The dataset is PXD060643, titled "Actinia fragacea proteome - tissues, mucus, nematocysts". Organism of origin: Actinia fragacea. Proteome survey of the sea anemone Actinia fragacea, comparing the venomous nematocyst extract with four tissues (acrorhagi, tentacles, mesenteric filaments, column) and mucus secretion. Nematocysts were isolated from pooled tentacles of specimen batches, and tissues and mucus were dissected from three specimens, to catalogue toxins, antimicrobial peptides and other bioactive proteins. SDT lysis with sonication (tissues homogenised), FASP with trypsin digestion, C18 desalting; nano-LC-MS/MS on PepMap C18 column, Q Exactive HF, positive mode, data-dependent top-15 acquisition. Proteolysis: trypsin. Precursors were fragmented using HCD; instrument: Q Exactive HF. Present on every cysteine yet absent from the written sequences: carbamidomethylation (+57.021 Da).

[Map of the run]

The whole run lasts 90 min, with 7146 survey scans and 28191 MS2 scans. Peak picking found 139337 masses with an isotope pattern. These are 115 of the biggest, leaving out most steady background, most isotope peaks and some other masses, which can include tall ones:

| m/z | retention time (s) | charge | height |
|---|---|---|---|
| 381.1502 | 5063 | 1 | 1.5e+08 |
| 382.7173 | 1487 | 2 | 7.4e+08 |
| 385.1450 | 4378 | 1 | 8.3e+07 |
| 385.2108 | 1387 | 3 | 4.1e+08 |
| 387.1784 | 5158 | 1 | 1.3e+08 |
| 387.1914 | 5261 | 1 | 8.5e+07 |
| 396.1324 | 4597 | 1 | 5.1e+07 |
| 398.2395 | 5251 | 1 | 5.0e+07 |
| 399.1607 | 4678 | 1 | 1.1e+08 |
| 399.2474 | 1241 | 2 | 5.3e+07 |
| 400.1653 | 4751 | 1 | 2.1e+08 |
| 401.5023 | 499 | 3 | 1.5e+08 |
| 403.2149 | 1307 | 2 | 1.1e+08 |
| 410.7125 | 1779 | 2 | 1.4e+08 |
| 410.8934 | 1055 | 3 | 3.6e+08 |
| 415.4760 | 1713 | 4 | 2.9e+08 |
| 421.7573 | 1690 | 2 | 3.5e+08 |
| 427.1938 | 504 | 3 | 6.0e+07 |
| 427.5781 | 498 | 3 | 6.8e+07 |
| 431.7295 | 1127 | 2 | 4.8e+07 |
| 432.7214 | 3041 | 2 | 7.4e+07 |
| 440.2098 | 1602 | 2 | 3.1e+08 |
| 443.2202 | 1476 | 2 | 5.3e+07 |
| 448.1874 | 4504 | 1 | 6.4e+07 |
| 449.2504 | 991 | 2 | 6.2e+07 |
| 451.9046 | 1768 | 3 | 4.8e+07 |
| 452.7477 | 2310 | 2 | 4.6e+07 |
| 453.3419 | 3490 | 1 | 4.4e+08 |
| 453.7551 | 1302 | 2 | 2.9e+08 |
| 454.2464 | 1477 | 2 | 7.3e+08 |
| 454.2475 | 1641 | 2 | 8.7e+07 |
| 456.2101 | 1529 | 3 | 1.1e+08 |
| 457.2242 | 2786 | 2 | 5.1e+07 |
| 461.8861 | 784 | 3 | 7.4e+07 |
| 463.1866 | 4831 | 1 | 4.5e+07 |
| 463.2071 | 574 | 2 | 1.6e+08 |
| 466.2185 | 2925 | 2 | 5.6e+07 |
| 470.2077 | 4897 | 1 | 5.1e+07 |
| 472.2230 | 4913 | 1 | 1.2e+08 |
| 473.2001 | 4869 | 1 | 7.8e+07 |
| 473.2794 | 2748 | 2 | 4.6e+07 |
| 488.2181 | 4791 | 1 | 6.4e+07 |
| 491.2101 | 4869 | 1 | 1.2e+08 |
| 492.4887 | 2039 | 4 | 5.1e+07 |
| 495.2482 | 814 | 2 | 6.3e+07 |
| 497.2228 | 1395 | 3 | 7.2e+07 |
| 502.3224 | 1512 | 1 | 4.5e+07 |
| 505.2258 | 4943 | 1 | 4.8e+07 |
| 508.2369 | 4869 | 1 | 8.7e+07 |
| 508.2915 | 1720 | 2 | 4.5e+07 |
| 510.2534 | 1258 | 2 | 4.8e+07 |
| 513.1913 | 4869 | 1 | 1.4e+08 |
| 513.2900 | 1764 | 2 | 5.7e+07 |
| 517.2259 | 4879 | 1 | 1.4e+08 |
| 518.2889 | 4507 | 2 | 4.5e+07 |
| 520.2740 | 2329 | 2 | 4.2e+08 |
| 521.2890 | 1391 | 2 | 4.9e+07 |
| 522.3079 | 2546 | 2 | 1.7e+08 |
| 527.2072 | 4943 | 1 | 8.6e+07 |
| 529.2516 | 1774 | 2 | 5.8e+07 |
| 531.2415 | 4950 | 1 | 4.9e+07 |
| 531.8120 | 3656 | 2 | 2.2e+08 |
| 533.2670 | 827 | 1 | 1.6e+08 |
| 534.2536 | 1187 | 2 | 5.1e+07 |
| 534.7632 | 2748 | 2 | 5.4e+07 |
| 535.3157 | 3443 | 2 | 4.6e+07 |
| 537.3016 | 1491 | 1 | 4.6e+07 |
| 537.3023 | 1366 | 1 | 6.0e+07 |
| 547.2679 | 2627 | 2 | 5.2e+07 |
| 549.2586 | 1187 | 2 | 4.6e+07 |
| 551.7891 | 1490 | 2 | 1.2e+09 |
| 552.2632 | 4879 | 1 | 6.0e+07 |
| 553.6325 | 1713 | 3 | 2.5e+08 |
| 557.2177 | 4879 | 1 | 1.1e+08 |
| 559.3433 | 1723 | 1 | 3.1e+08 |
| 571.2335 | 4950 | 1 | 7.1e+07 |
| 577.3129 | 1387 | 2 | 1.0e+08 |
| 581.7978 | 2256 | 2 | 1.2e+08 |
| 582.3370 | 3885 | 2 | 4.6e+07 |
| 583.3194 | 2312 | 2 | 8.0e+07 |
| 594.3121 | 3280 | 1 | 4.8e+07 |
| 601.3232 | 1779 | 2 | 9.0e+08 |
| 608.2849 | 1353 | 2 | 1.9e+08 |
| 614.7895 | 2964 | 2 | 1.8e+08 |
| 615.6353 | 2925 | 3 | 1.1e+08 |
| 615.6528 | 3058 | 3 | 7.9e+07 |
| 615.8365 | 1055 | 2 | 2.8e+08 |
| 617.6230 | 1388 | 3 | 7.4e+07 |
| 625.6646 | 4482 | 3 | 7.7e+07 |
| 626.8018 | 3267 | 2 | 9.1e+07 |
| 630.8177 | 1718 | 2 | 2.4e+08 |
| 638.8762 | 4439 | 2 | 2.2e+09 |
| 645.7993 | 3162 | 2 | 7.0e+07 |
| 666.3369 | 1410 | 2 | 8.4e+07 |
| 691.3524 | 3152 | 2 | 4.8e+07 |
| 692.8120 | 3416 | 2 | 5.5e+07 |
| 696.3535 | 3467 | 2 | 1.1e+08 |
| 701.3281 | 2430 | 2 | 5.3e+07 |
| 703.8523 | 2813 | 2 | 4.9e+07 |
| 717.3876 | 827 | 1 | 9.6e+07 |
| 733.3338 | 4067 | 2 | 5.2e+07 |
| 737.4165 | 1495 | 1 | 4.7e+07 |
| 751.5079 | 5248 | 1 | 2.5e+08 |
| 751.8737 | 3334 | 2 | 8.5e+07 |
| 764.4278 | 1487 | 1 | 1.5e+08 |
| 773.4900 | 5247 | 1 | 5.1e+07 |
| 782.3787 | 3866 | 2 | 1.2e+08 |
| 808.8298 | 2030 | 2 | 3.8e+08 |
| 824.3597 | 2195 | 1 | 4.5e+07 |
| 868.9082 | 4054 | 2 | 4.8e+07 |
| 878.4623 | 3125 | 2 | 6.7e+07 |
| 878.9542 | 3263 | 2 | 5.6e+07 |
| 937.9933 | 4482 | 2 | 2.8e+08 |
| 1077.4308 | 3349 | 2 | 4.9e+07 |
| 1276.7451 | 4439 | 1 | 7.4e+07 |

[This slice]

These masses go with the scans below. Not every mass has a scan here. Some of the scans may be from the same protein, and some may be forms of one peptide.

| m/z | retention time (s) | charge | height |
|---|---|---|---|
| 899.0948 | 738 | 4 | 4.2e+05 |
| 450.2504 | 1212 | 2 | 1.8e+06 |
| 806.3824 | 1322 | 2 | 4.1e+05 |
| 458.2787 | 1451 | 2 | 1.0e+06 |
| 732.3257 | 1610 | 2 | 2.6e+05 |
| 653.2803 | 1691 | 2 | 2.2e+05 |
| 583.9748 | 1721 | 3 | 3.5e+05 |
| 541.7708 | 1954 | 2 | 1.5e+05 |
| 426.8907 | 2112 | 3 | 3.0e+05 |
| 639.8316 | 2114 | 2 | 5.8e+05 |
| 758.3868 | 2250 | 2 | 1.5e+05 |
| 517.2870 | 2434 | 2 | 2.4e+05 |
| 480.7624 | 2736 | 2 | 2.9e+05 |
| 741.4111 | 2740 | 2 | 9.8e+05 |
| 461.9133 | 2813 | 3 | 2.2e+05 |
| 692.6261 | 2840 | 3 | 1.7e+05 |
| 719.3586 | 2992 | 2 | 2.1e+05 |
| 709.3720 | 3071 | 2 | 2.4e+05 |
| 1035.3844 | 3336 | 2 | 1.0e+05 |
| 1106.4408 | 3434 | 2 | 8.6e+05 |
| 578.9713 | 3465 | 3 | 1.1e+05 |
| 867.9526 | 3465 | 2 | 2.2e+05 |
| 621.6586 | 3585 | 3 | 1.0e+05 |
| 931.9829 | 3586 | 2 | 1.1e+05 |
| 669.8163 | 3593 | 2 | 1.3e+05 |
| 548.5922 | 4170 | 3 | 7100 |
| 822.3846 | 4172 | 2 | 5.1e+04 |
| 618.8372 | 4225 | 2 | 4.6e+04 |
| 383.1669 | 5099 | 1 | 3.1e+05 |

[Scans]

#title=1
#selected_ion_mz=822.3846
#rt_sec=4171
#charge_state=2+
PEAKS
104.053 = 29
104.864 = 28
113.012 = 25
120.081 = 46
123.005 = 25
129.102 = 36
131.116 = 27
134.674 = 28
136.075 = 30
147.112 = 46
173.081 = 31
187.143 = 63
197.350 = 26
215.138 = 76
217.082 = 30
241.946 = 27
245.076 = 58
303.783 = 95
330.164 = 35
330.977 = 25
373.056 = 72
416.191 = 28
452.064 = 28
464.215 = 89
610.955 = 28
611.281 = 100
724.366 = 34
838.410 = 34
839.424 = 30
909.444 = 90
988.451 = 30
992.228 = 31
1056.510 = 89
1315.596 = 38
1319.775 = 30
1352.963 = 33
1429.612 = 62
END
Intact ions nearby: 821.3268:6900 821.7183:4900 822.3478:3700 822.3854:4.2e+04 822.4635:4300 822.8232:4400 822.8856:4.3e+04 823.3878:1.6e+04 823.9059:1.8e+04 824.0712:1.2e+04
Ions assigned: 147.112: y1, 464.215: y4, 611.281: y5, 724.366: y6, 838.410: y7, 909.444: y8, 1056.510: y9, 1429.612: y12, 215.138: b2, 330.164: b3, 129.102: y1-H2O, 187.143: a2, 217.082: int(TD), 245.076: int(DE), 104.053: Imm-M, 120.081: Imm-F
Candidates:
1. LTDEEFANIFGMEK	0.99
Source protein: Gelsolin, cytoplasmic-like (LOC116290617, A0A6P8HEW3, Actinia tenebrosa)

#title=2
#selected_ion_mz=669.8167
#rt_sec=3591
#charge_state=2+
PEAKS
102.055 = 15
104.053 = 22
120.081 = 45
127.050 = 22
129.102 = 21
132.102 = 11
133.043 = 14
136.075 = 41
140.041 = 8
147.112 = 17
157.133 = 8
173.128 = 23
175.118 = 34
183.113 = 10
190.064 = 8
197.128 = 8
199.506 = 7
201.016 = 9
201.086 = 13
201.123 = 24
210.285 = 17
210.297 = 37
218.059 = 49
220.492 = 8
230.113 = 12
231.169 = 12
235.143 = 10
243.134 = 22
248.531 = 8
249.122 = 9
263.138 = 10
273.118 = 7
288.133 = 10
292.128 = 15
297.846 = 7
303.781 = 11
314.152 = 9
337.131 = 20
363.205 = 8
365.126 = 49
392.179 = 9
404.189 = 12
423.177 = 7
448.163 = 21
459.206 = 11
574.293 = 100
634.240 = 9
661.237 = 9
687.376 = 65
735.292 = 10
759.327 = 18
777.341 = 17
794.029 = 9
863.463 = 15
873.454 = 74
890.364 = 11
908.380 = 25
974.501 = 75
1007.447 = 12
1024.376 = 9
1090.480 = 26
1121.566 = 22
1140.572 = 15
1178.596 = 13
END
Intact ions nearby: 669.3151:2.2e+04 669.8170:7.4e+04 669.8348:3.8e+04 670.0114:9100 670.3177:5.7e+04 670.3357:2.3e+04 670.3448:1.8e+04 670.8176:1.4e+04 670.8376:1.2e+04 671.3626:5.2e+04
Ions assigned: 175.118: y1, 404.189: y3, 574.293: y5, 687.376: y6, 873.454: y7, 974.501: y8, 1121.566: y9, 1178.596: y10, 218.059: b2, 365.126: b3, 273.118: y2-NH3, 448.163: b4-H2O, 634.240: b5-H2O, 133.043: a1, 190.064: a2, 337.131: a3, 249.122: int(FT), 288.133: int(TW), 120.081: Imm-F
Candidates:
1. CGFTWIGLNDR	0.99
Source protein: Uncharacterized protein LOC116303434 isoform X1 (LOC116303434, A0A6P8IP60, Actinia tenebrosa)

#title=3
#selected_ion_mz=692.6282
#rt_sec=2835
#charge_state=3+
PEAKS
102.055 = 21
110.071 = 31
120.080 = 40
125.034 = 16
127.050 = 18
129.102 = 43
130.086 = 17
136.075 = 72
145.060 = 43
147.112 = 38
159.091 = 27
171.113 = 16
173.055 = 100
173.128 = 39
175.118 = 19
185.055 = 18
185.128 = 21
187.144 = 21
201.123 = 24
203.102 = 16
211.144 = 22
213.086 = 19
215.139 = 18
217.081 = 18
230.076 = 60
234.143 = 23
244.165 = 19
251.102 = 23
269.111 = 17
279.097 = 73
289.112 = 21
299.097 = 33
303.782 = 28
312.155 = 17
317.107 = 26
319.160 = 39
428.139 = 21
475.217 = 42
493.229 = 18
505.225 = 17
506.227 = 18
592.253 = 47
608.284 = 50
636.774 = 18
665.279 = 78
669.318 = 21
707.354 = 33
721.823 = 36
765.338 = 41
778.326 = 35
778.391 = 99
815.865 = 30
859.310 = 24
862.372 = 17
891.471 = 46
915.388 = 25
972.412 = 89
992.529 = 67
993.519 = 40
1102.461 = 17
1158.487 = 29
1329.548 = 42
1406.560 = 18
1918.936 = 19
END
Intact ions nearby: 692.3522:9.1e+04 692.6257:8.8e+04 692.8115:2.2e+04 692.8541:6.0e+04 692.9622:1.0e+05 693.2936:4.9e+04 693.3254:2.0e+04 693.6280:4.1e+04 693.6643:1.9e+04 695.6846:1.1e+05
Ions assigned: 147.112: y1, 319.160: y3, 505.225: y5, 592.253: y6, 778.326: y7, 915.388: y8, 972.412: y9, 1158.487: y10, 636.774: y11^2+, 1329.548: y12, 665.279: y12^2+, 721.823: y13^2+, 765.338: y14^2+, 815.865: y15^2+, 173.055: b2, 230.076: b3, 317.107: b4, 129.102: y1-H2O, 130.086: y1-NH3, 299.097: b4-H2O, 428.139: b5-H2O, 145.060: a2, 289.112: a4, 171.113: int(LG), 173.128: int(SL-CO), 201.123: int(SL), 217.081: int(SE), 102.055: Imm-E, 110.071: Imm-H, 159.091: Imm-W
Candidates:
1. DGGSETSLGNWGHWSGEGDK	0.99
Source protein: Glucosidase 2 subunit beta (LOC116287952, A0A6P8HD93, Actinia tenebrosa)

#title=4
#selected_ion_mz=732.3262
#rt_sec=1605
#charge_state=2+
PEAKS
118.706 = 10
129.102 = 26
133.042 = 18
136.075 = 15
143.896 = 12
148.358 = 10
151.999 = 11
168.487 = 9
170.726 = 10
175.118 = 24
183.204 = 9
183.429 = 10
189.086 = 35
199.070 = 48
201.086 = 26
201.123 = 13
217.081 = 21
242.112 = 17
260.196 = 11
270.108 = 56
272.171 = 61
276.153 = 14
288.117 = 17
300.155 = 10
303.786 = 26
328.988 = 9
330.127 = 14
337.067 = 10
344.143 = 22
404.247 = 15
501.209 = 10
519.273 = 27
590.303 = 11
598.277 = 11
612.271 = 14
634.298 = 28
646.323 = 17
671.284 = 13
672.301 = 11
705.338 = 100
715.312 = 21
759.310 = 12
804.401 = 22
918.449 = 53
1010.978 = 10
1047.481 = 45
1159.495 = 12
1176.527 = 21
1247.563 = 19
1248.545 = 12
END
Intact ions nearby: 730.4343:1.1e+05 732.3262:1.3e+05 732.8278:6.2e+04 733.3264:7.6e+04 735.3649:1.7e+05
Ions assigned: 260.196: y2, 404.247: y4, 519.273: y5, 634.298: y6, 705.338: y7, 804.401: y8, 918.449: y9, 1047.481: y10, 1176.527: y11, 1247.563: y12, 217.081: b2, 288.117: b3, 759.310: b7, 129.102: y1-H2O, 1159.495: y11-NH3, 199.070: b2-H2O, 270.108: b3-H2O, 189.086: a2, 201.086: int(AE), 201.123: int(SL), 330.127: int(AEE)
Candidates:
1. DTAEENVADDGSLK	0.99
Source protein: Endothelin-converting enzyme 1-like (LOC116300271, A0A6P8IE76, Actinia tenebrosa)

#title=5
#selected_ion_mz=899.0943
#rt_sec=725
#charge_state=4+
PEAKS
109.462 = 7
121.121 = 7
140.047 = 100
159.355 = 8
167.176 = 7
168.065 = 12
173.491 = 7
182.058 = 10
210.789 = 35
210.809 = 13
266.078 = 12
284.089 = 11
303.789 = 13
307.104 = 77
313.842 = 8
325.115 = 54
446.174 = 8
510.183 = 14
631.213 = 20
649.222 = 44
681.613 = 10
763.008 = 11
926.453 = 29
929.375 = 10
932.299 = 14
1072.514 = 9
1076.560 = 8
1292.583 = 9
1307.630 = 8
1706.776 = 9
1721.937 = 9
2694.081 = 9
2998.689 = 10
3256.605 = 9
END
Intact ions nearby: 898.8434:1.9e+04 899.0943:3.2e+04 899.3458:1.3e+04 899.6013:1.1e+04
Ions assigned: no ion series assigned
Candidates: no peptide assigned

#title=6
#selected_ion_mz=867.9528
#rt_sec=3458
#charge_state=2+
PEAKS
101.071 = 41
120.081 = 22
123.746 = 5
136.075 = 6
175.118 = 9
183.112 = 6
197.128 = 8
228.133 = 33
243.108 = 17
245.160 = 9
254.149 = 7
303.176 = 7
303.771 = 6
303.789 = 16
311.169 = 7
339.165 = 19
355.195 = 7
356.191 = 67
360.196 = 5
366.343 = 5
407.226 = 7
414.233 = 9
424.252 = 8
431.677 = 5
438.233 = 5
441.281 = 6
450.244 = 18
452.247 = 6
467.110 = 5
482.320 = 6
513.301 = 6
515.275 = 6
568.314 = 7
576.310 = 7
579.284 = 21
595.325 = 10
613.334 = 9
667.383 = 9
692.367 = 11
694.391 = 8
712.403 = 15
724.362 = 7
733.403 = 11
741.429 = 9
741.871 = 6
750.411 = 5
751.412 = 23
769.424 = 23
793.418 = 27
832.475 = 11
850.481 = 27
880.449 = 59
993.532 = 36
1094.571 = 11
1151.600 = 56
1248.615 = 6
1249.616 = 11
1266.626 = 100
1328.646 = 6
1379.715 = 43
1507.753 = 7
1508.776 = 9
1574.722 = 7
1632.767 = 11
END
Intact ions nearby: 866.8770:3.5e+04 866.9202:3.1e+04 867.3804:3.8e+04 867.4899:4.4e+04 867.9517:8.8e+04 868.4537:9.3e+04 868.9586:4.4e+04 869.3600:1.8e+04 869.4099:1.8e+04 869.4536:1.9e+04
Ions assigned: 175.118: y1, 303.176: y2, 450.244: y3, 579.284: y4, 692.367: y5, 793.418: y6, 880.449: y7, 993.532: y8, 1094.571: y9, 1151.600: y10, 1266.626: y11, 1379.715: y12, 228.133: b2, 356.191: b3, 1248.615: y11-H2O, 339.165: b3-NH3, 452.247: b4-NH3, 724.362: b7-H2O, 243.108: int(NQ), 101.071: Imm-Q, 120.081: Imm-F
Candidates:
1. LNQIDGTLSTIEFQR	0.99
Source protein: Charged multivesicular body protein 4b-like (LOC116300389, A0A6P8IEC3, Actinia tenebrosa)

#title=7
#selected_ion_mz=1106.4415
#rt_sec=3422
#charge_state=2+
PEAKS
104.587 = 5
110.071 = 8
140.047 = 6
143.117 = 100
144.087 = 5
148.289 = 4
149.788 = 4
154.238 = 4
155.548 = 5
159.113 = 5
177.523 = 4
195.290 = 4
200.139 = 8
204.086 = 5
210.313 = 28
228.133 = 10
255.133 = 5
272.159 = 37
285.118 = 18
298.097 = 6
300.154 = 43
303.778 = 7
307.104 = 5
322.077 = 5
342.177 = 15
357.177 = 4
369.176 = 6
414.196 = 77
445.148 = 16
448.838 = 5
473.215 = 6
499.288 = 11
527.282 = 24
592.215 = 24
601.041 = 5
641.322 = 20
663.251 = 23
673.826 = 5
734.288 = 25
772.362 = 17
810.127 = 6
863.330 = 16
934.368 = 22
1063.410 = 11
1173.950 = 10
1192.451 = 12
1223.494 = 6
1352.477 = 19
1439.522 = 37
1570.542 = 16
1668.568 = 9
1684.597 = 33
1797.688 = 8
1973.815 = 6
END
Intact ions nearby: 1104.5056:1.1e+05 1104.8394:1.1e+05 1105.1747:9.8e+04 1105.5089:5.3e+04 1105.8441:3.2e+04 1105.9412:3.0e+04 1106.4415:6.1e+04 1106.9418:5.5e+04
Ions assigned: no ion series assigned
Candidates: no confident match

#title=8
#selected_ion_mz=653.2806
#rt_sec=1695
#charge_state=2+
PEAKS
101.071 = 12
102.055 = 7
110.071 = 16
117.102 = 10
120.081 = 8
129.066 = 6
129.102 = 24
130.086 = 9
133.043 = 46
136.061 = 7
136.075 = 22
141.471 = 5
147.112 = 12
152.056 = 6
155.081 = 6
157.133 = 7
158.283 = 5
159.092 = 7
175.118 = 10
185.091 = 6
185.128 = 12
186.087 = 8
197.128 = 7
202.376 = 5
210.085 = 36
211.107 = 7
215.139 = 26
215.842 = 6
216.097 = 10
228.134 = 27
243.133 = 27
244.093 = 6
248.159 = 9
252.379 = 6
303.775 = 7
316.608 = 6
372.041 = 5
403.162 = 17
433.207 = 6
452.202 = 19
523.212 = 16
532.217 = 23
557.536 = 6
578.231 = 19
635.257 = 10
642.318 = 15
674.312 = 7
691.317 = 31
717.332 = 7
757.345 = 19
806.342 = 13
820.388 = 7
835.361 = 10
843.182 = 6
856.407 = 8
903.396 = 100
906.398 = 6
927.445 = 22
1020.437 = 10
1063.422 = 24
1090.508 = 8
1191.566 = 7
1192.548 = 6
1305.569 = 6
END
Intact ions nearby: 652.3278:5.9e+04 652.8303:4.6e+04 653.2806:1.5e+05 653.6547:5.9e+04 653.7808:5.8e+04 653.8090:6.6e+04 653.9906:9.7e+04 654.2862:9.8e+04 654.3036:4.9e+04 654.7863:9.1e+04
Ions assigned: 175.118: y1, 578.231: y4, 691.317: y5, 806.342: y6, 903.396: y7, 452.202: y7^2+, 1063.422: y8, 532.217: y8^2+, 243.133: b2, 403.162: b3, 523.212: y8-H2O^2+, 215.139: a2, 102.055: Imm-E, 133.043: Imm-C(cam)
Candidates:
1. LECPDLNCER	0.99
Source protein: Uncharacterized protein LOC116293536 (LOC116293536, A0A6P8HW66, Actinia tenebrosa)

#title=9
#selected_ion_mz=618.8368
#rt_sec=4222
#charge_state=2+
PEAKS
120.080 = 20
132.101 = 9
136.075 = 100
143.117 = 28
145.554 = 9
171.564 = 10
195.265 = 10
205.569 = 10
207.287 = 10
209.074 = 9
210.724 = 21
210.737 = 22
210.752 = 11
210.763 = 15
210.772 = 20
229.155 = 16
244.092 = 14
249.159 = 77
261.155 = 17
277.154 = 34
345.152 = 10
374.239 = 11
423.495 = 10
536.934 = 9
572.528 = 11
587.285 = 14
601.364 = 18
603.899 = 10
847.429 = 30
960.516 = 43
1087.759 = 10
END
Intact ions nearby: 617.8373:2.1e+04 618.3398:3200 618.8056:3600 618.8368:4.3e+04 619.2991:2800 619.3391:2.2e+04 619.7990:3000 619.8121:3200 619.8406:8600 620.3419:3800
Ions assigned: 261.155: y3, 374.239: y4, 601.364: y6, 847.429: y8, 960.516: y9, 277.154: b2, 249.159: a2, 136.075: Imm-Y
Candidates:
1. YLIDMLNIGGK	0.99
Source protein: Enhancer of mRNA-decapping protein 4-like isoform X1 (LOC116289775, A0A6P8H813, Actinia tenebrosa)

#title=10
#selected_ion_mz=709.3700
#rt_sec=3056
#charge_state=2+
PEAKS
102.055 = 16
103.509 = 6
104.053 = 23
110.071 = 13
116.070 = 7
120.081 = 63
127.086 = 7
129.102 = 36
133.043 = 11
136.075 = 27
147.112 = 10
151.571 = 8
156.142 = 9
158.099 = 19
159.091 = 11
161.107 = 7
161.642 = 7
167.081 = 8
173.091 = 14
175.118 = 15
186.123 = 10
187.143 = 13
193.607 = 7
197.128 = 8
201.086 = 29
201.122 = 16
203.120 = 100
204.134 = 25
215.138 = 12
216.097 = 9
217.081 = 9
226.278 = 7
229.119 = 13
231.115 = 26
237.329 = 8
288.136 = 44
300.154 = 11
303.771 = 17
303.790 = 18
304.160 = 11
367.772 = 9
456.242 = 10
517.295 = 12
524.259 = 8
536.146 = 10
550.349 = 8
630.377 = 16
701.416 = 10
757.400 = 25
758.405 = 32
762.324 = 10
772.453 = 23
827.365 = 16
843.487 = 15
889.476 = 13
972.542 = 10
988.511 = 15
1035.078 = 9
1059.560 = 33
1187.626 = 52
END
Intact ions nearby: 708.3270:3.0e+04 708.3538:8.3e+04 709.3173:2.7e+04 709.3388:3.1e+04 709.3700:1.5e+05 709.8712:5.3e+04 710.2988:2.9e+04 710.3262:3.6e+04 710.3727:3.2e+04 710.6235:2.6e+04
Ions assigned: 147.112: y1, 204.134: y2, 517.295: y5, 630.377: y6, 701.416: y7, 772.453: y8, 843.487: y9, 1059.560: y11, 1187.626: y13, 231.115: b2, 288.136: b3, 129.102: y1-H2O, 186.123: y2-H2O, 203.120: a2, 216.097: int(GAS), 102.055: Imm-E, 104.053: Imm-M
Candidates:
1. MVGASEAAAIEAIGK	0.99
Source protein: Flotillin-2a-like (LOC116288931, A0A6P8H8U5, Actinia tenebrosa)

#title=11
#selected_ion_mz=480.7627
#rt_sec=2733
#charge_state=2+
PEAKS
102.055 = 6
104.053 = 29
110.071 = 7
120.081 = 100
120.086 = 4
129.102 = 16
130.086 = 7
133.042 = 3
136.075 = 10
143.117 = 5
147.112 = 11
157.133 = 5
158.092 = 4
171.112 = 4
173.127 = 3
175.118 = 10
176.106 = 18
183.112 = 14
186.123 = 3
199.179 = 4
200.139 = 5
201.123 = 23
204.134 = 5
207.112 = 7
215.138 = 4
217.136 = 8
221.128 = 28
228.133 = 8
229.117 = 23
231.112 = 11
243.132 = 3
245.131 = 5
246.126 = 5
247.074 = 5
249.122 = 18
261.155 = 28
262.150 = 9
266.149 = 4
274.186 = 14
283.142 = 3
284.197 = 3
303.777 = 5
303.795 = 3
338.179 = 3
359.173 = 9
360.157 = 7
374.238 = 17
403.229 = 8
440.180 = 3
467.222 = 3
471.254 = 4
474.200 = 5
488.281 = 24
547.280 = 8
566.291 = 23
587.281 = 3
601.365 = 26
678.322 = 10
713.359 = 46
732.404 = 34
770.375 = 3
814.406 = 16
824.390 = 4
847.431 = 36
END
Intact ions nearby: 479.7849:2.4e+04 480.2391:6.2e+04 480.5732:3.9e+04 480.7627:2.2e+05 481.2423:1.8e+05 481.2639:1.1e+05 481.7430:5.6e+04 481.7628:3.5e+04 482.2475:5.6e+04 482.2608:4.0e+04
Relative to scan 9, this peptide measures about 276.15 Da lighter. Shared peaks include scan 9's y3, y4, y6 and y8.
Ions assigned: 147.112: y1, 204.134: y2, 261.155: y3, 374.238: y4, 488.281: y5, 601.365: y6, 732.404: y7, 847.431: y8, 229.117: b2, 360.157: b3, 587.281: b5, 814.406: b8, 129.102: y1-H2O, 130.086: y1-NH3, 186.123: y2-H2O, 471.254: y5-NH3, 201.123: a2, 228.133: int(IGG), 359.173: int(MLN), 474.200: int(DMLN), 104.053: Imm-M
Candidates:
1. IDMLNIGGK	0.99
Source protein: Enhancer of mRNA-decapping protein 4-like isoform X1 (LOC116289775, A0A6P8H813, Actinia tenebrosa)

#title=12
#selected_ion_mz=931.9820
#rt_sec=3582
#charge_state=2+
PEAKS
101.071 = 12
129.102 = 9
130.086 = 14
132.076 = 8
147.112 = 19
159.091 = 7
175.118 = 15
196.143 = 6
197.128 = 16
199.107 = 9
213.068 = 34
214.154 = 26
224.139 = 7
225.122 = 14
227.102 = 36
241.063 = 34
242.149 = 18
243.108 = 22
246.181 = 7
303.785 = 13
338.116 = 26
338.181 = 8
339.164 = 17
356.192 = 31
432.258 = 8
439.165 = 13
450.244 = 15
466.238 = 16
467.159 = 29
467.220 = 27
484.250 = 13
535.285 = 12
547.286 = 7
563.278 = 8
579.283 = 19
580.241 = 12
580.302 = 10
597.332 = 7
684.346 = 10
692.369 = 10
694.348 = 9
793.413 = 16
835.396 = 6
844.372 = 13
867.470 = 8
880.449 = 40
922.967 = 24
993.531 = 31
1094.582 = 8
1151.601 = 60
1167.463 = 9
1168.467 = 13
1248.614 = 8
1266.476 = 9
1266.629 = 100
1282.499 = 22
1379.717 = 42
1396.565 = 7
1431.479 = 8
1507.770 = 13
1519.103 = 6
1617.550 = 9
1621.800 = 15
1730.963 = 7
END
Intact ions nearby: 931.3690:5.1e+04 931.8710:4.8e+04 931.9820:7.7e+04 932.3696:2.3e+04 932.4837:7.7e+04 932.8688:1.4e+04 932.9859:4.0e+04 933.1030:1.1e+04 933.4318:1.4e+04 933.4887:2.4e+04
Against scan 6, the neutral mass is about 128.06 Da heavier. Shared peaks include scan 6's y5, y6, y7, y8, y9, y10, y11 and y12. Shifted by that mass: that scan's b2 to 356.192 (b3 here), b3 to 484.250 (b4 here).
Ions assigned: 175.118: y1, 450.244: y3, 579.283: y4, 692.369: y5, 793.413: y6, 880.449: y7, 993.531: y8, 1094.582: y9, 1151.601: y10, 1266.629: y11, 1379.717: y12, 1507.770: y13, 1621.800: y14, 242.149: b2, 356.192: b3, 484.250: b4, 597.332: b5, 1248.614: y11-H2O, 224.139: b2-H2O, 225.122: b2-NH3, 338.181: b3-H2O, 339.164: b3-NH3, 466.238: b4-H2O, 467.220: b4-NH3, 580.302: b5-NH3, 694.348: b6-H2O, 101.071: a1, 214.154: a2, 922.967: prec-H2O^2+, 243.108: int(NQ)
Candidates:
1. QLNQIDGTLSTIEFQR	0.99
Source protein: Charged multivesicular body protein 4b-like (LOC116300389, A0A6P8IEC3, Actinia tenebrosa)

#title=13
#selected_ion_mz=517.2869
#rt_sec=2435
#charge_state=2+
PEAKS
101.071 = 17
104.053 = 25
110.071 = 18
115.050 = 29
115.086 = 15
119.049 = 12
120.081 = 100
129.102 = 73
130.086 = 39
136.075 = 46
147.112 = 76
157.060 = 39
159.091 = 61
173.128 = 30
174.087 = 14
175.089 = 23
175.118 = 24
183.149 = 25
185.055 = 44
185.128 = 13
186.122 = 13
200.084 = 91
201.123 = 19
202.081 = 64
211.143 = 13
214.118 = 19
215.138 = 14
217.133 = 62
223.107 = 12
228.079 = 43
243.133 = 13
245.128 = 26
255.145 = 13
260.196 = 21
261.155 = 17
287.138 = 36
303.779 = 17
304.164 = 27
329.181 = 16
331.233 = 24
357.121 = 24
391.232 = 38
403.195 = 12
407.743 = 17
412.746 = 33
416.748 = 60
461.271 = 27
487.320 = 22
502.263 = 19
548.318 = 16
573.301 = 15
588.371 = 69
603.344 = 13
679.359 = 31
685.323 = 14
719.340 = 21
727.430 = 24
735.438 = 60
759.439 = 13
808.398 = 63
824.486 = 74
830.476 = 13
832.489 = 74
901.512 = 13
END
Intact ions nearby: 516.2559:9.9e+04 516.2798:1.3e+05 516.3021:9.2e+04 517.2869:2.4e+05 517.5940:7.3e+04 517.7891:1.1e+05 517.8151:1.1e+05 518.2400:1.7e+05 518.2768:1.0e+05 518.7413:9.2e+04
Ions assigned: 147.112: y1, 260.196: y2, 331.233: y3, 487.320: y5, 588.371: y6, 735.438: y7, 832.489: y8, 416.748: y8^2+, 202.081: b2, 129.102: y1-H2O, 130.086: y1-NH3, 407.743: y8-H2O^2+, 185.055: b2-NH3, 685.323: b7-H2O, 174.087: a2, 329.181: int(TGVA), 403.195: int(PFTG), 502.263: int(PFTGV), 573.301: int(PFTGVA), 120.081: Imm-F
Candidates:
1. SNPFTGVALK	0.99
Source protein: Brain-specific angiogenesis inhibitor 1-associated protein 2-like protein 2 (LOC116293021, A0A6P8HML9, Actinia tenebrosa)

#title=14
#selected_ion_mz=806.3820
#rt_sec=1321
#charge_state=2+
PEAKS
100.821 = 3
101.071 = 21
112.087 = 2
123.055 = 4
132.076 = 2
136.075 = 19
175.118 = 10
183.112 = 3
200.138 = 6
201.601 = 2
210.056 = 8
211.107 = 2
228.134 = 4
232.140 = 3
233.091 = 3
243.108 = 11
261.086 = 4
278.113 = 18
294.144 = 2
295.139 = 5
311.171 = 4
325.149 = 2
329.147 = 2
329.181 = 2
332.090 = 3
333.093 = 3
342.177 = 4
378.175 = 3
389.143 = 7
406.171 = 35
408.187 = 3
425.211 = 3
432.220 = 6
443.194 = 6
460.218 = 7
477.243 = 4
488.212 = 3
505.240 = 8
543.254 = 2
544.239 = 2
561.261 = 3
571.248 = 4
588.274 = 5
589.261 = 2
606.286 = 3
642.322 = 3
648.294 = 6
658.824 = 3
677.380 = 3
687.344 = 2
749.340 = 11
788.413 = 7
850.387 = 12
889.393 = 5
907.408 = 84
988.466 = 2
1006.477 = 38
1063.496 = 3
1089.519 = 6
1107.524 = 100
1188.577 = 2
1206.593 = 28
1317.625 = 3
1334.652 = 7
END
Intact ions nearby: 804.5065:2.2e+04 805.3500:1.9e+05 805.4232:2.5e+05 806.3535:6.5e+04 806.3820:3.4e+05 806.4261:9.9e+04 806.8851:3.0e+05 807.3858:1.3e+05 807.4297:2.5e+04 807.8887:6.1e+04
Ions assigned: 175.118: y1, 432.220: y3, 561.261: y4, 648.294: y5, 749.340: y6, 850.387: y7, 907.408: y8, 1006.477: y9, 1107.524: y10, 1206.593: y11, 1334.652: y12, 278.113: b2, 406.171: b3, 505.240: b4, 606.286: b5, 543.254: y4-H2O, 544.239: y4-NH3, 889.393: y8-H2O, 988.466: y9-H2O, 1089.519: y10-H2O, 1188.577: y11-H2O, 1317.625: y12-NH3, 658.824: y12-H2O^2+, 261.086: b2-NH3, 389.143: b3-NH3, 488.212: b4-NH3, 588.274: b5-H2O, 589.261: b5-NH3, 687.344: b6-H2O, 378.175: a3, 477.243: a4, 200.138: int(QV-CO), 228.134: int(QV), 243.108: int(NQ), 311.171: int(QVT-H2O), 329.181: int(QVT), 342.177: int(NQV), 101.071: Imm-Q, 112.087: Imm-R-NH3, 136.075: Imm-Y
Candidates:
1. YNQVTVGTTSEQER	0.99
Source protein: Endothelin-converting enzyme 1-like (LOC116300271, A0A6P8IE76, Actinia tenebrosa)

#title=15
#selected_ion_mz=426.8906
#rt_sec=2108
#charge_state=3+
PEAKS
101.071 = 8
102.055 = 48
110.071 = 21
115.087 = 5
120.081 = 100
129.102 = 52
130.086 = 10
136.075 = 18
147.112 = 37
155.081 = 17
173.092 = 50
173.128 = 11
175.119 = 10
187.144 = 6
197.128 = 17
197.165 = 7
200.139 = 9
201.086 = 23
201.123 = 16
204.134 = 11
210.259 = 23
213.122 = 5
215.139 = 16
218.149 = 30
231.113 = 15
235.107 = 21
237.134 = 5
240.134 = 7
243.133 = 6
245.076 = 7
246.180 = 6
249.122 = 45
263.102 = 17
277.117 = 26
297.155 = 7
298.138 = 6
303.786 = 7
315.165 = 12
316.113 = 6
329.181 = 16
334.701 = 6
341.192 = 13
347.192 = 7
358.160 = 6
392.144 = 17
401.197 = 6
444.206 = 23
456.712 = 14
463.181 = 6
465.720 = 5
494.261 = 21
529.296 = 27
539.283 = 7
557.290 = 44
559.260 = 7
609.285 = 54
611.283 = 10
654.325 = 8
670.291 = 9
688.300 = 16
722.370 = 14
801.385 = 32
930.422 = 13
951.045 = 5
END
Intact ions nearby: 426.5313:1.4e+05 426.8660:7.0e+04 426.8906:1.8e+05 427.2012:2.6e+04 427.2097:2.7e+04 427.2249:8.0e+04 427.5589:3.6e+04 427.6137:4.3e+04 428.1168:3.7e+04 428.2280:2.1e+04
Ions assigned: 147.112: y1, 218.149: y2, 347.192: y3, 494.261: y4, 609.285: y5, 722.370: y6, 200.139: b2, 315.165: b3, 444.206: b4, 557.290: b5, 129.102: y1-H2O, 130.086: y1-NH3, 201.123: y2-NH3, 329.181: y3-H2O, 297.155: b3-H2O, 298.138: b3-NH3, 539.283: b5-H2O, 529.296: a5, 316.113: int(ADE), 358.160: int(DEI), 392.144: int(DFE), 463.181: int(DFEA), 102.055: Imm-E, 120.081: Imm-F
Candidates:
1. KADEIIDFEAK	0.99
Source protein: Endothelin-converting enzyme 1-like (LOC116300271, A0A6P8IE76, Actinia tenebrosa)

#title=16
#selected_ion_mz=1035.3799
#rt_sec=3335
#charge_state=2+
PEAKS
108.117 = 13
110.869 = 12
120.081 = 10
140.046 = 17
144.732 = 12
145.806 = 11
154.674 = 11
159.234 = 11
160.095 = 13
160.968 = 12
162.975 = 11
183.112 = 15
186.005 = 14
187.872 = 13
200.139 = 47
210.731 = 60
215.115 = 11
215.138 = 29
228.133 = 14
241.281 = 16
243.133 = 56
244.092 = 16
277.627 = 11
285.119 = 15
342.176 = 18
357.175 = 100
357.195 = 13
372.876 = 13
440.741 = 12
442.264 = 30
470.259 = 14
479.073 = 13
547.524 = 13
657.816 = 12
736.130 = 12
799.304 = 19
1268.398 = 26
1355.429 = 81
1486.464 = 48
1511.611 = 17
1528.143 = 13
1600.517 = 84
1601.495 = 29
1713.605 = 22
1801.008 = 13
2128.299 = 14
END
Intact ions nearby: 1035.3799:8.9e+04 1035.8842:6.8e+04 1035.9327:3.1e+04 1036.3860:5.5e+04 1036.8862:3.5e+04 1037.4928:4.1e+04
Ions assigned: no ion series assigned
Candidates: no peptide assigned

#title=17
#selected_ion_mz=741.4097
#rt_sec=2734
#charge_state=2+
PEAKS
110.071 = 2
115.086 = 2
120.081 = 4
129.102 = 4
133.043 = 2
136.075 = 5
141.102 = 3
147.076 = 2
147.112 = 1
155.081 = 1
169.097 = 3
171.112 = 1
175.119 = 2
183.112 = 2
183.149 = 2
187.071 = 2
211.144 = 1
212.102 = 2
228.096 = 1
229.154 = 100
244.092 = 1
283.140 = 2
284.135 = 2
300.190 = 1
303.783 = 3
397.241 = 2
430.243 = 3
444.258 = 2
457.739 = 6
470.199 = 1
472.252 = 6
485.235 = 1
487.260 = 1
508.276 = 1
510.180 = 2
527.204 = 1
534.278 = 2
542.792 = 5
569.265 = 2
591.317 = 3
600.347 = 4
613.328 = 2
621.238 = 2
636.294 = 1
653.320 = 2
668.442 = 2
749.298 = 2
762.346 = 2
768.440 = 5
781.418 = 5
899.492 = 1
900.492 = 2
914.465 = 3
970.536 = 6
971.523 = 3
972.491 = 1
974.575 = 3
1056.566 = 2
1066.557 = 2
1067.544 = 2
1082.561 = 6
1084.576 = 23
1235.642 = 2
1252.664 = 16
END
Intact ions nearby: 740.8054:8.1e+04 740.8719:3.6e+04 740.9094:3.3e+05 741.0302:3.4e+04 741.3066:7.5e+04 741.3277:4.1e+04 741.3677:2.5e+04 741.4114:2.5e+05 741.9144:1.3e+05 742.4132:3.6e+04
Ions assigned: no ion series assigned
Candidates: no confident match

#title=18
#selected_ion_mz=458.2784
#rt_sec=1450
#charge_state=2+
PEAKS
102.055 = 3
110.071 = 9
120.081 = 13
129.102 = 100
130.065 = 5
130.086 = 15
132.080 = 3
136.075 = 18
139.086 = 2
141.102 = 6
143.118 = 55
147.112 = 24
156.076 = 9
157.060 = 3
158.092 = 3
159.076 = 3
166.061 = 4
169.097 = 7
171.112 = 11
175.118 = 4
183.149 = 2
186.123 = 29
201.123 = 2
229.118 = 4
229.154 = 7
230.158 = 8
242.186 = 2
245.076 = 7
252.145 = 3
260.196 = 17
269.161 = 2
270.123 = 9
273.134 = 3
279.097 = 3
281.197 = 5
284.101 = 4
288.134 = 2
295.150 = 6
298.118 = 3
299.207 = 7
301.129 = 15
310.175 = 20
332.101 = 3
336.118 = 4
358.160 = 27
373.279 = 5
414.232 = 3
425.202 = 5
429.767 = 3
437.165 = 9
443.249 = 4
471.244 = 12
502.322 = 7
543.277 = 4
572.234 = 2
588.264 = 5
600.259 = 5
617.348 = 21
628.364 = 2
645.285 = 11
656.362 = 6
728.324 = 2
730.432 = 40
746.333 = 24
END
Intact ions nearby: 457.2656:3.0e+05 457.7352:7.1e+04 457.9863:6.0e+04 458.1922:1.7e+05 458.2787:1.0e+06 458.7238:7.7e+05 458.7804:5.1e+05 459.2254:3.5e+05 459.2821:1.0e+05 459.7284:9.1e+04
Ions assigned: 147.112: y1, 260.196: y2, 373.279: y3, 502.322: y4, 617.348: y5, 171.112: b2, 299.207: b3, 414.232: b4, 543.277: b5, 656.362: b6, 129.102: y1-H2O, 130.086: y1-NH3, 242.186: y2-H2O, 281.197: b3-H2O, 143.118: a2, 628.364: a6, 358.160: int(DEL), 471.244: int(DELL), 102.055: Imm-E
Candidates:
1. AVKDELLK	0.90
Source protein: Mitochondria-eating protein (LOC116298064, A0A6P8IBP7, Actinia tenebrosa)

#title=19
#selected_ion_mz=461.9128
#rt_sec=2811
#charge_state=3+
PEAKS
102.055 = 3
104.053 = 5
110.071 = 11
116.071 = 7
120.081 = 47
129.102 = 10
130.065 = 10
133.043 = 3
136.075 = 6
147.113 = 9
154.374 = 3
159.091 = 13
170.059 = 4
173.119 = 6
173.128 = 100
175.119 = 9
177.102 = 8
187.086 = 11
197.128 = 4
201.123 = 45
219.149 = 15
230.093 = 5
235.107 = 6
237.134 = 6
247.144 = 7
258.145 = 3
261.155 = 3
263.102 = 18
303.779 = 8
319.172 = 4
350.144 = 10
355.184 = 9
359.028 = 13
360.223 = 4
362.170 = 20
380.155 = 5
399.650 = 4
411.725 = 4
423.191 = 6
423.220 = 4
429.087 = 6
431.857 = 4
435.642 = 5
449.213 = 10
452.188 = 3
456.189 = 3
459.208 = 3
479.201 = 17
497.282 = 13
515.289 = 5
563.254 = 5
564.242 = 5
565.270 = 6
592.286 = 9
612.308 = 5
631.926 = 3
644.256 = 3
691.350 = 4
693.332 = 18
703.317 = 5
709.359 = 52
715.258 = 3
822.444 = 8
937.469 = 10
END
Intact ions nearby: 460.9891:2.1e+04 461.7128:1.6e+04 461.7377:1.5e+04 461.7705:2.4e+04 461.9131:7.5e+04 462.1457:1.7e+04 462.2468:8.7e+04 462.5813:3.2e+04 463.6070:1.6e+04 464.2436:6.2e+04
Ions assigned: 147.113: y1, 261.155: y2, 360.223: y3, 497.282: y4, 612.308: y5, 709.359: y6, 355.184: y6^2+, 822.444: y7, 411.725: y7^2+, 937.469: y8, 201.123: b2, 129.102: y1-H2O, 691.350: y6-H2O, 173.128: a2, 219.149: int(VF-CO), 235.107: int(FD-CO), 237.134: int(HV), 247.144: int(VF), 263.102: int(FD), 350.144: int(PDH), 362.170: int(VFD), 449.213: int(PDHV), 563.254: int(PDHVN), 110.071: Imm-H, 120.081: Imm-F
Candidates:
1. SLVFDIPDHVNK	0.99
Source protein: Uncharacterized protein LOC116293536 (LOC116293536, A0A6P8HW66, Actinia tenebrosa)

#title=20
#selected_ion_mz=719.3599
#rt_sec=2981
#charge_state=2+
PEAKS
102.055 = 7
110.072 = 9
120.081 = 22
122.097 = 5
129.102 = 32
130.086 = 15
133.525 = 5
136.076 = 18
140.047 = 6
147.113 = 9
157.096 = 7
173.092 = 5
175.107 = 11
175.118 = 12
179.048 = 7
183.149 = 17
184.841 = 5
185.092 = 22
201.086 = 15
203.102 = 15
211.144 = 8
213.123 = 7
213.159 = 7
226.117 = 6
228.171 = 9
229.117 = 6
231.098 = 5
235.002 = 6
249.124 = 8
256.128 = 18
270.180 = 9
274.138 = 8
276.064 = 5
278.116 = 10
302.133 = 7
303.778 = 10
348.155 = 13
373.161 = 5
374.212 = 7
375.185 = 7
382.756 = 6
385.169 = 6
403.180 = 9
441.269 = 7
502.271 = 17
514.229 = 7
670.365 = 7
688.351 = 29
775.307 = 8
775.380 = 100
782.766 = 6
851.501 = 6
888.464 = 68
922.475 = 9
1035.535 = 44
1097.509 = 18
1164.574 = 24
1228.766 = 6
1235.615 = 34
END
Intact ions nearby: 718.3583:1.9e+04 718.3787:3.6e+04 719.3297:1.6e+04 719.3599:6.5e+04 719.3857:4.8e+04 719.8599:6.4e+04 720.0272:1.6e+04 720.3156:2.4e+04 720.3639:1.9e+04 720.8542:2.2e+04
Ions assigned: 175.118: y1, 374.212: y3, 502.271: y4, 688.351: y5, 775.380: y6, 888.464: y7, 1035.535: y8, 1164.574: y9, 1235.615: y10, 203.102: b2, 274.138: b3, 403.180: b4, 185.092: b2-H2O, 256.128: b3-H2O, 385.169: b4-H2O, 175.107: a2, 375.185: a4, 173.092: int(TA), 201.086: int(AE), 302.133: int(TAE), 348.155: int(AEF), 102.055: Imm-E, 120.081: Imm-F
Candidates:
1. TTAEFLSWQQAR	0.99
Source protein: Uncharacterized protein LOC116303434 isoform X1 (LOC116303434, A0A6P8IP60, Actinia tenebrosa)

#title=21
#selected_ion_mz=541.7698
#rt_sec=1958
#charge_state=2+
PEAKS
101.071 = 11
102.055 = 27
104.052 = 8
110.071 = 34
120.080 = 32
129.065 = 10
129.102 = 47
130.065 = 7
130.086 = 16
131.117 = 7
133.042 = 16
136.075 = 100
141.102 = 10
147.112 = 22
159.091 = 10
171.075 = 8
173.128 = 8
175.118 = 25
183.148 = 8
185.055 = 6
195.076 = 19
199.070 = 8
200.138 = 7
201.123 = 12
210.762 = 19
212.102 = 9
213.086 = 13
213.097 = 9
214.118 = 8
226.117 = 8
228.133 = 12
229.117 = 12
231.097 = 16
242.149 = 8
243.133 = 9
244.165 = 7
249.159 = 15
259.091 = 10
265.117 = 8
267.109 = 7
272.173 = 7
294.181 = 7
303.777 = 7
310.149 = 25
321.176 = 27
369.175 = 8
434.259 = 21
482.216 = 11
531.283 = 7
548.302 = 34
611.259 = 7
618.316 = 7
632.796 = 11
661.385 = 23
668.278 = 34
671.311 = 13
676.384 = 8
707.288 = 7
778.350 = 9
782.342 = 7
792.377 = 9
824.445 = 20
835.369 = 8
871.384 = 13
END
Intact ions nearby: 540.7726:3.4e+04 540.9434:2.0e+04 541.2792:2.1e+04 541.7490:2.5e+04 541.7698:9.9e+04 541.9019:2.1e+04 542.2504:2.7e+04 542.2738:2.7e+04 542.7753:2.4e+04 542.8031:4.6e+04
Ions assigned: 147.112: y1, 321.176: y3, 434.259: y4, 548.302: y5, 661.385: y6, 824.445: y7, 259.091: b2, 129.102: y1-H2O, 130.086: y1-NH3, 102.055: a1, 231.097: a2, 136.075: Imm-Y
Candidates:
1. EEYLNLSSK	0.99
Source protein: Endothelin-converting enzyme 1-like (LOC116300271, A0A6P8IE76, Actinia tenebrosa)

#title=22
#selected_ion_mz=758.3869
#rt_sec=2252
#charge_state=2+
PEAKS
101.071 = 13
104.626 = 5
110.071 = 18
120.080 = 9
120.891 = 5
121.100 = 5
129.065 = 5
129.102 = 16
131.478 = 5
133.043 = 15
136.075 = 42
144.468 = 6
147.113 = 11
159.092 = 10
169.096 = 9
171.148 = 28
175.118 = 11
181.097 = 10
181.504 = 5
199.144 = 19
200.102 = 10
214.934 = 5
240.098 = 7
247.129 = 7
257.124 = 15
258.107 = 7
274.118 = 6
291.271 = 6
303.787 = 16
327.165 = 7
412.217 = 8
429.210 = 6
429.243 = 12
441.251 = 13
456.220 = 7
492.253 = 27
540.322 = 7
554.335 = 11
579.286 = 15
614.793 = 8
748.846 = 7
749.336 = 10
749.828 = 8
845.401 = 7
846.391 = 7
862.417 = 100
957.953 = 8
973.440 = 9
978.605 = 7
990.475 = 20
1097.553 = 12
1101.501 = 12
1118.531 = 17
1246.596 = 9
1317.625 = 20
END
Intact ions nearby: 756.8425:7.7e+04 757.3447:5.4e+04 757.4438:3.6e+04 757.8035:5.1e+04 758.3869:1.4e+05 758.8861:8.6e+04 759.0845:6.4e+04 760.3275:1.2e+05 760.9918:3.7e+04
Ions assigned: 175.118: y1, 492.253: y4, 579.286: y5, 862.417: y7, 990.475: y8, 1118.531: y9, 1246.596: y10, 1317.625: y11, 199.144: b2, 973.440: y8-NH3, 1101.501: y9-NH3, 614.793: y10-H2O^2+, 171.148: a2, 200.102: int(AQ), 257.124: int(QQ), 274.118: int(WS), 456.220: int(AQQQ), 101.071: Imm-Q, 136.075: Imm-Y, 159.092: Imm-W
Candidates:
1. VVAQQQPWSPYGR	0.99
Source protein: Uncharacterized protein LOC116293536 (LOC116293536, A0A6P8HW66, Actinia tenebrosa)

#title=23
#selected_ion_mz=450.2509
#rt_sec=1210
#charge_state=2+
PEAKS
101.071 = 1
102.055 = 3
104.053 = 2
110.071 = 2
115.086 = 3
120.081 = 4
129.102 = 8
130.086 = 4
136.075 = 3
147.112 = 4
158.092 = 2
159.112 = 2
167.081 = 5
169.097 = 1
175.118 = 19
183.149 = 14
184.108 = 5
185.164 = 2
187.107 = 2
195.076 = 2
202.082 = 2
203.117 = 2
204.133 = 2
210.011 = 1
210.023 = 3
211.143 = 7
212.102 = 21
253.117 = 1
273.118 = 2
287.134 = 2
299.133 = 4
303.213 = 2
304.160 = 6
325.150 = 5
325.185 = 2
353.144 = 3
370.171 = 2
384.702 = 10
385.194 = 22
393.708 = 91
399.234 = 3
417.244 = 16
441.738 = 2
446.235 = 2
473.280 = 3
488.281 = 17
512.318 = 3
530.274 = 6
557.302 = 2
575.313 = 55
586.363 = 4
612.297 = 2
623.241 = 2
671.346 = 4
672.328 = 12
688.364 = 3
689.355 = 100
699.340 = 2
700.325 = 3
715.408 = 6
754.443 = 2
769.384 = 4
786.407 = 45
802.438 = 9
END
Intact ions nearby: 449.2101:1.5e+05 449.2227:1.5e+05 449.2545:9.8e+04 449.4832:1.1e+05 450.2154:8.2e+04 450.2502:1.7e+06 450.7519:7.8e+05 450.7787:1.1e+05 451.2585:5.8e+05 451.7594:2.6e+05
Ions assigned: 175.118: y1, 304.160: y2, 417.244: y3, 488.281: y4, 575.313: y5, 689.355: y6, 786.407: y7, 393.708: y7^2+, 211.143: b2, 325.185: b3, 158.092: y1-NH3, 287.134: y2-NH3, 399.234: y3-H2O, 557.302: y5-H2O, 671.346: y6-H2O, 672.328: y6-NH3, 769.384: y7-NH3, 384.702: y7-H2O^2+, 385.194: y7-NH3^2+, 183.149: a2, 441.738: prec-NH3^2+, 184.108: int(PN-CO), 202.082: int(NS), 212.102: int(PN), 273.118: int(NSA), 299.133: int(PNS), 370.171: int(PNSA), 612.297: int(PNSALE), 102.055: Imm-E
Candidates:
1. LPNSALER	0.99
Source protein: Uncharacterized protein LOC116293536 (LOC116293536, A0A6P8HW66, Actinia tenebrosa)

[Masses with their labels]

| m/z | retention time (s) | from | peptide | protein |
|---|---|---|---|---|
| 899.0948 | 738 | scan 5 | unknown | - |
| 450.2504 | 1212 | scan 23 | LPNSALER | Uncharacterized protein LOC116293536 (A0A6P8HW66) |
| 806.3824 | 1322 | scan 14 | YNQVTVGTTSEQER | Endothelin-converting enzyme 1-like (A0A6P8IE76) |
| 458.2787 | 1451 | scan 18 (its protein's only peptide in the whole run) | AVKDELLK | Mitochondria-eating protein (A0A6P8IBP7) (rests on one peptide) |
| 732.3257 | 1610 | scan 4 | DTAEENVADDGSLK | Endothelin-converting enzyme 1-like (A0A6P8IE76) |
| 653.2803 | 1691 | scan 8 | LECPDLNCER | Uncharacterized protein LOC116293536 (A0A6P8HW66) |
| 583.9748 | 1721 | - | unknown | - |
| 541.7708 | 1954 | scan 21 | EEYLNLSSK | Endothelin-converting enzyme 1-like (A0A6P8IE76) |
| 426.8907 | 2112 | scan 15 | KADEIIDFEAK | Endothelin-converting enzyme 1-like (A0A6P8IE76) |
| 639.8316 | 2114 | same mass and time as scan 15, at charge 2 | KADEIIDFEAK | Endothelin-converting enzyme 1-like (A0A6P8IE76) |
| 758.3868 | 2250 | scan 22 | VVAQQQPWSPYGR | Uncharacterized protein LOC116293536 (A0A6P8HW66) |
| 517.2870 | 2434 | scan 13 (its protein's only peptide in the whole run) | SNPFTGVALK | Brain-specific angiogenesis inhibitor 1-associated protein 2-like protein 2 (A0A6P8HML9) (rests on one peptide) |
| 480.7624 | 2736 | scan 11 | IDMLNIGGK | Enhancer of mRNA-decapping protein 4-like isoform X1 (A0A6P8H813) |
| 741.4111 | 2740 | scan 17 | unknown | - |
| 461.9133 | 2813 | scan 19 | SLVFDIPDHVNK | Uncharacterized protein LOC116293536 (A0A6P8HW66) |
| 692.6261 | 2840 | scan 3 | DGGSETSLGNWGHWSGEGDK | Glucosidase 2 subunit beta (A0A6P8HD93) |
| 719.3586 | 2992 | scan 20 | TTAEFLSWQQAR | Uncharacterized protein LOC116303434 isoform X1 (A0A6P8IP60) |
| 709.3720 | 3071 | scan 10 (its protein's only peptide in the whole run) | MVGASEAAAIEAIGK | Flotillin-2a-like (A0A6P8H8U5) (rests on one peptide) |
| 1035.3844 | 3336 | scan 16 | unknown | - |
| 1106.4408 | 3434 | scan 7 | unknown | - |
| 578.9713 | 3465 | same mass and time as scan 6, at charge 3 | LNQIDGTLSTIEFQR | Charged multivesicular body protein 4b-like (A0A6P8IEC3) |
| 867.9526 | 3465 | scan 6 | LNQIDGTLSTIEFQR | Charged multivesicular body protein 4b-like (A0A6P8IEC3) |
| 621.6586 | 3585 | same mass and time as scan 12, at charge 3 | QLNQIDGTLSTIEFQR | Charged multivesicular body protein 4b-like (A0A6P8IEC3) |
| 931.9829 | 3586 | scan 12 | QLNQIDGTLSTIEFQR | Charged multivesicular body protein 4b-like (A0A6P8IEC3) |
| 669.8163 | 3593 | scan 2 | CGFTWIGLNDR | Uncharacterized protein LOC116303434 isoform X1 (A0A6P8IP60) |
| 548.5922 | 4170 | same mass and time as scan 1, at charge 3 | LTDEEFANIFGMEK | Gelsolin, cytoplasmic-like (A0A6P8HEW3) |
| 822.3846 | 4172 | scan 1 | LTDEEFANIFGMEK | Gelsolin, cytoplasmic-like (A0A6P8HEW3) |
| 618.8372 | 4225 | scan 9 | YLIDMLNIGGK | Enhancer of mRNA-decapping protein 4-like isoform X1 (A0A6P8H813) |
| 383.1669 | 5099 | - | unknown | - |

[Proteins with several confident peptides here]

- Scans 2 and 20: 2 peptides of Uncharacterized protein LOC116303434 isoform X1 (LOC116303434, A0A6P8IP60, Actinia tenebrosa). These scans cover residues 476-487 and 516-526 of its 720 residues.
- Scans 4, 14, 15 and 21: 4 peptides of Endothelin-converting enzyme 1-like (LOC116300271, A0A6P8IE76, Actinia tenebrosa). These scans cover residues 247-255, 281-291, 395-408 and 648-661 of its 765 residues.
- Scans 6 and 12: 2 peptides of Charged multivesicular body protein 4b-like (LOC116300389, A0A6P8IEC3, Actinia tenebrosa). These scans cover residues 72-87 of its 217 residues.
- Scans 8, 19, 22 and 23: 4 peptides of Uncharacterized protein LOC116293536 (LOC116293536, A0A6P8HW66, Actinia tenebrosa). These scans cover residues 250-257, 803-814, 853-862 and 1274-1286 of its 1703 residues.
- Scans 9 and 11: 2 peptides of Enhancer of mRNA-decapping protein 4-like isoform X1 (LOC116289775, A0A6P8H813, Actinia tenebrosa). These scans cover residues 11-21 of its 1347 residues.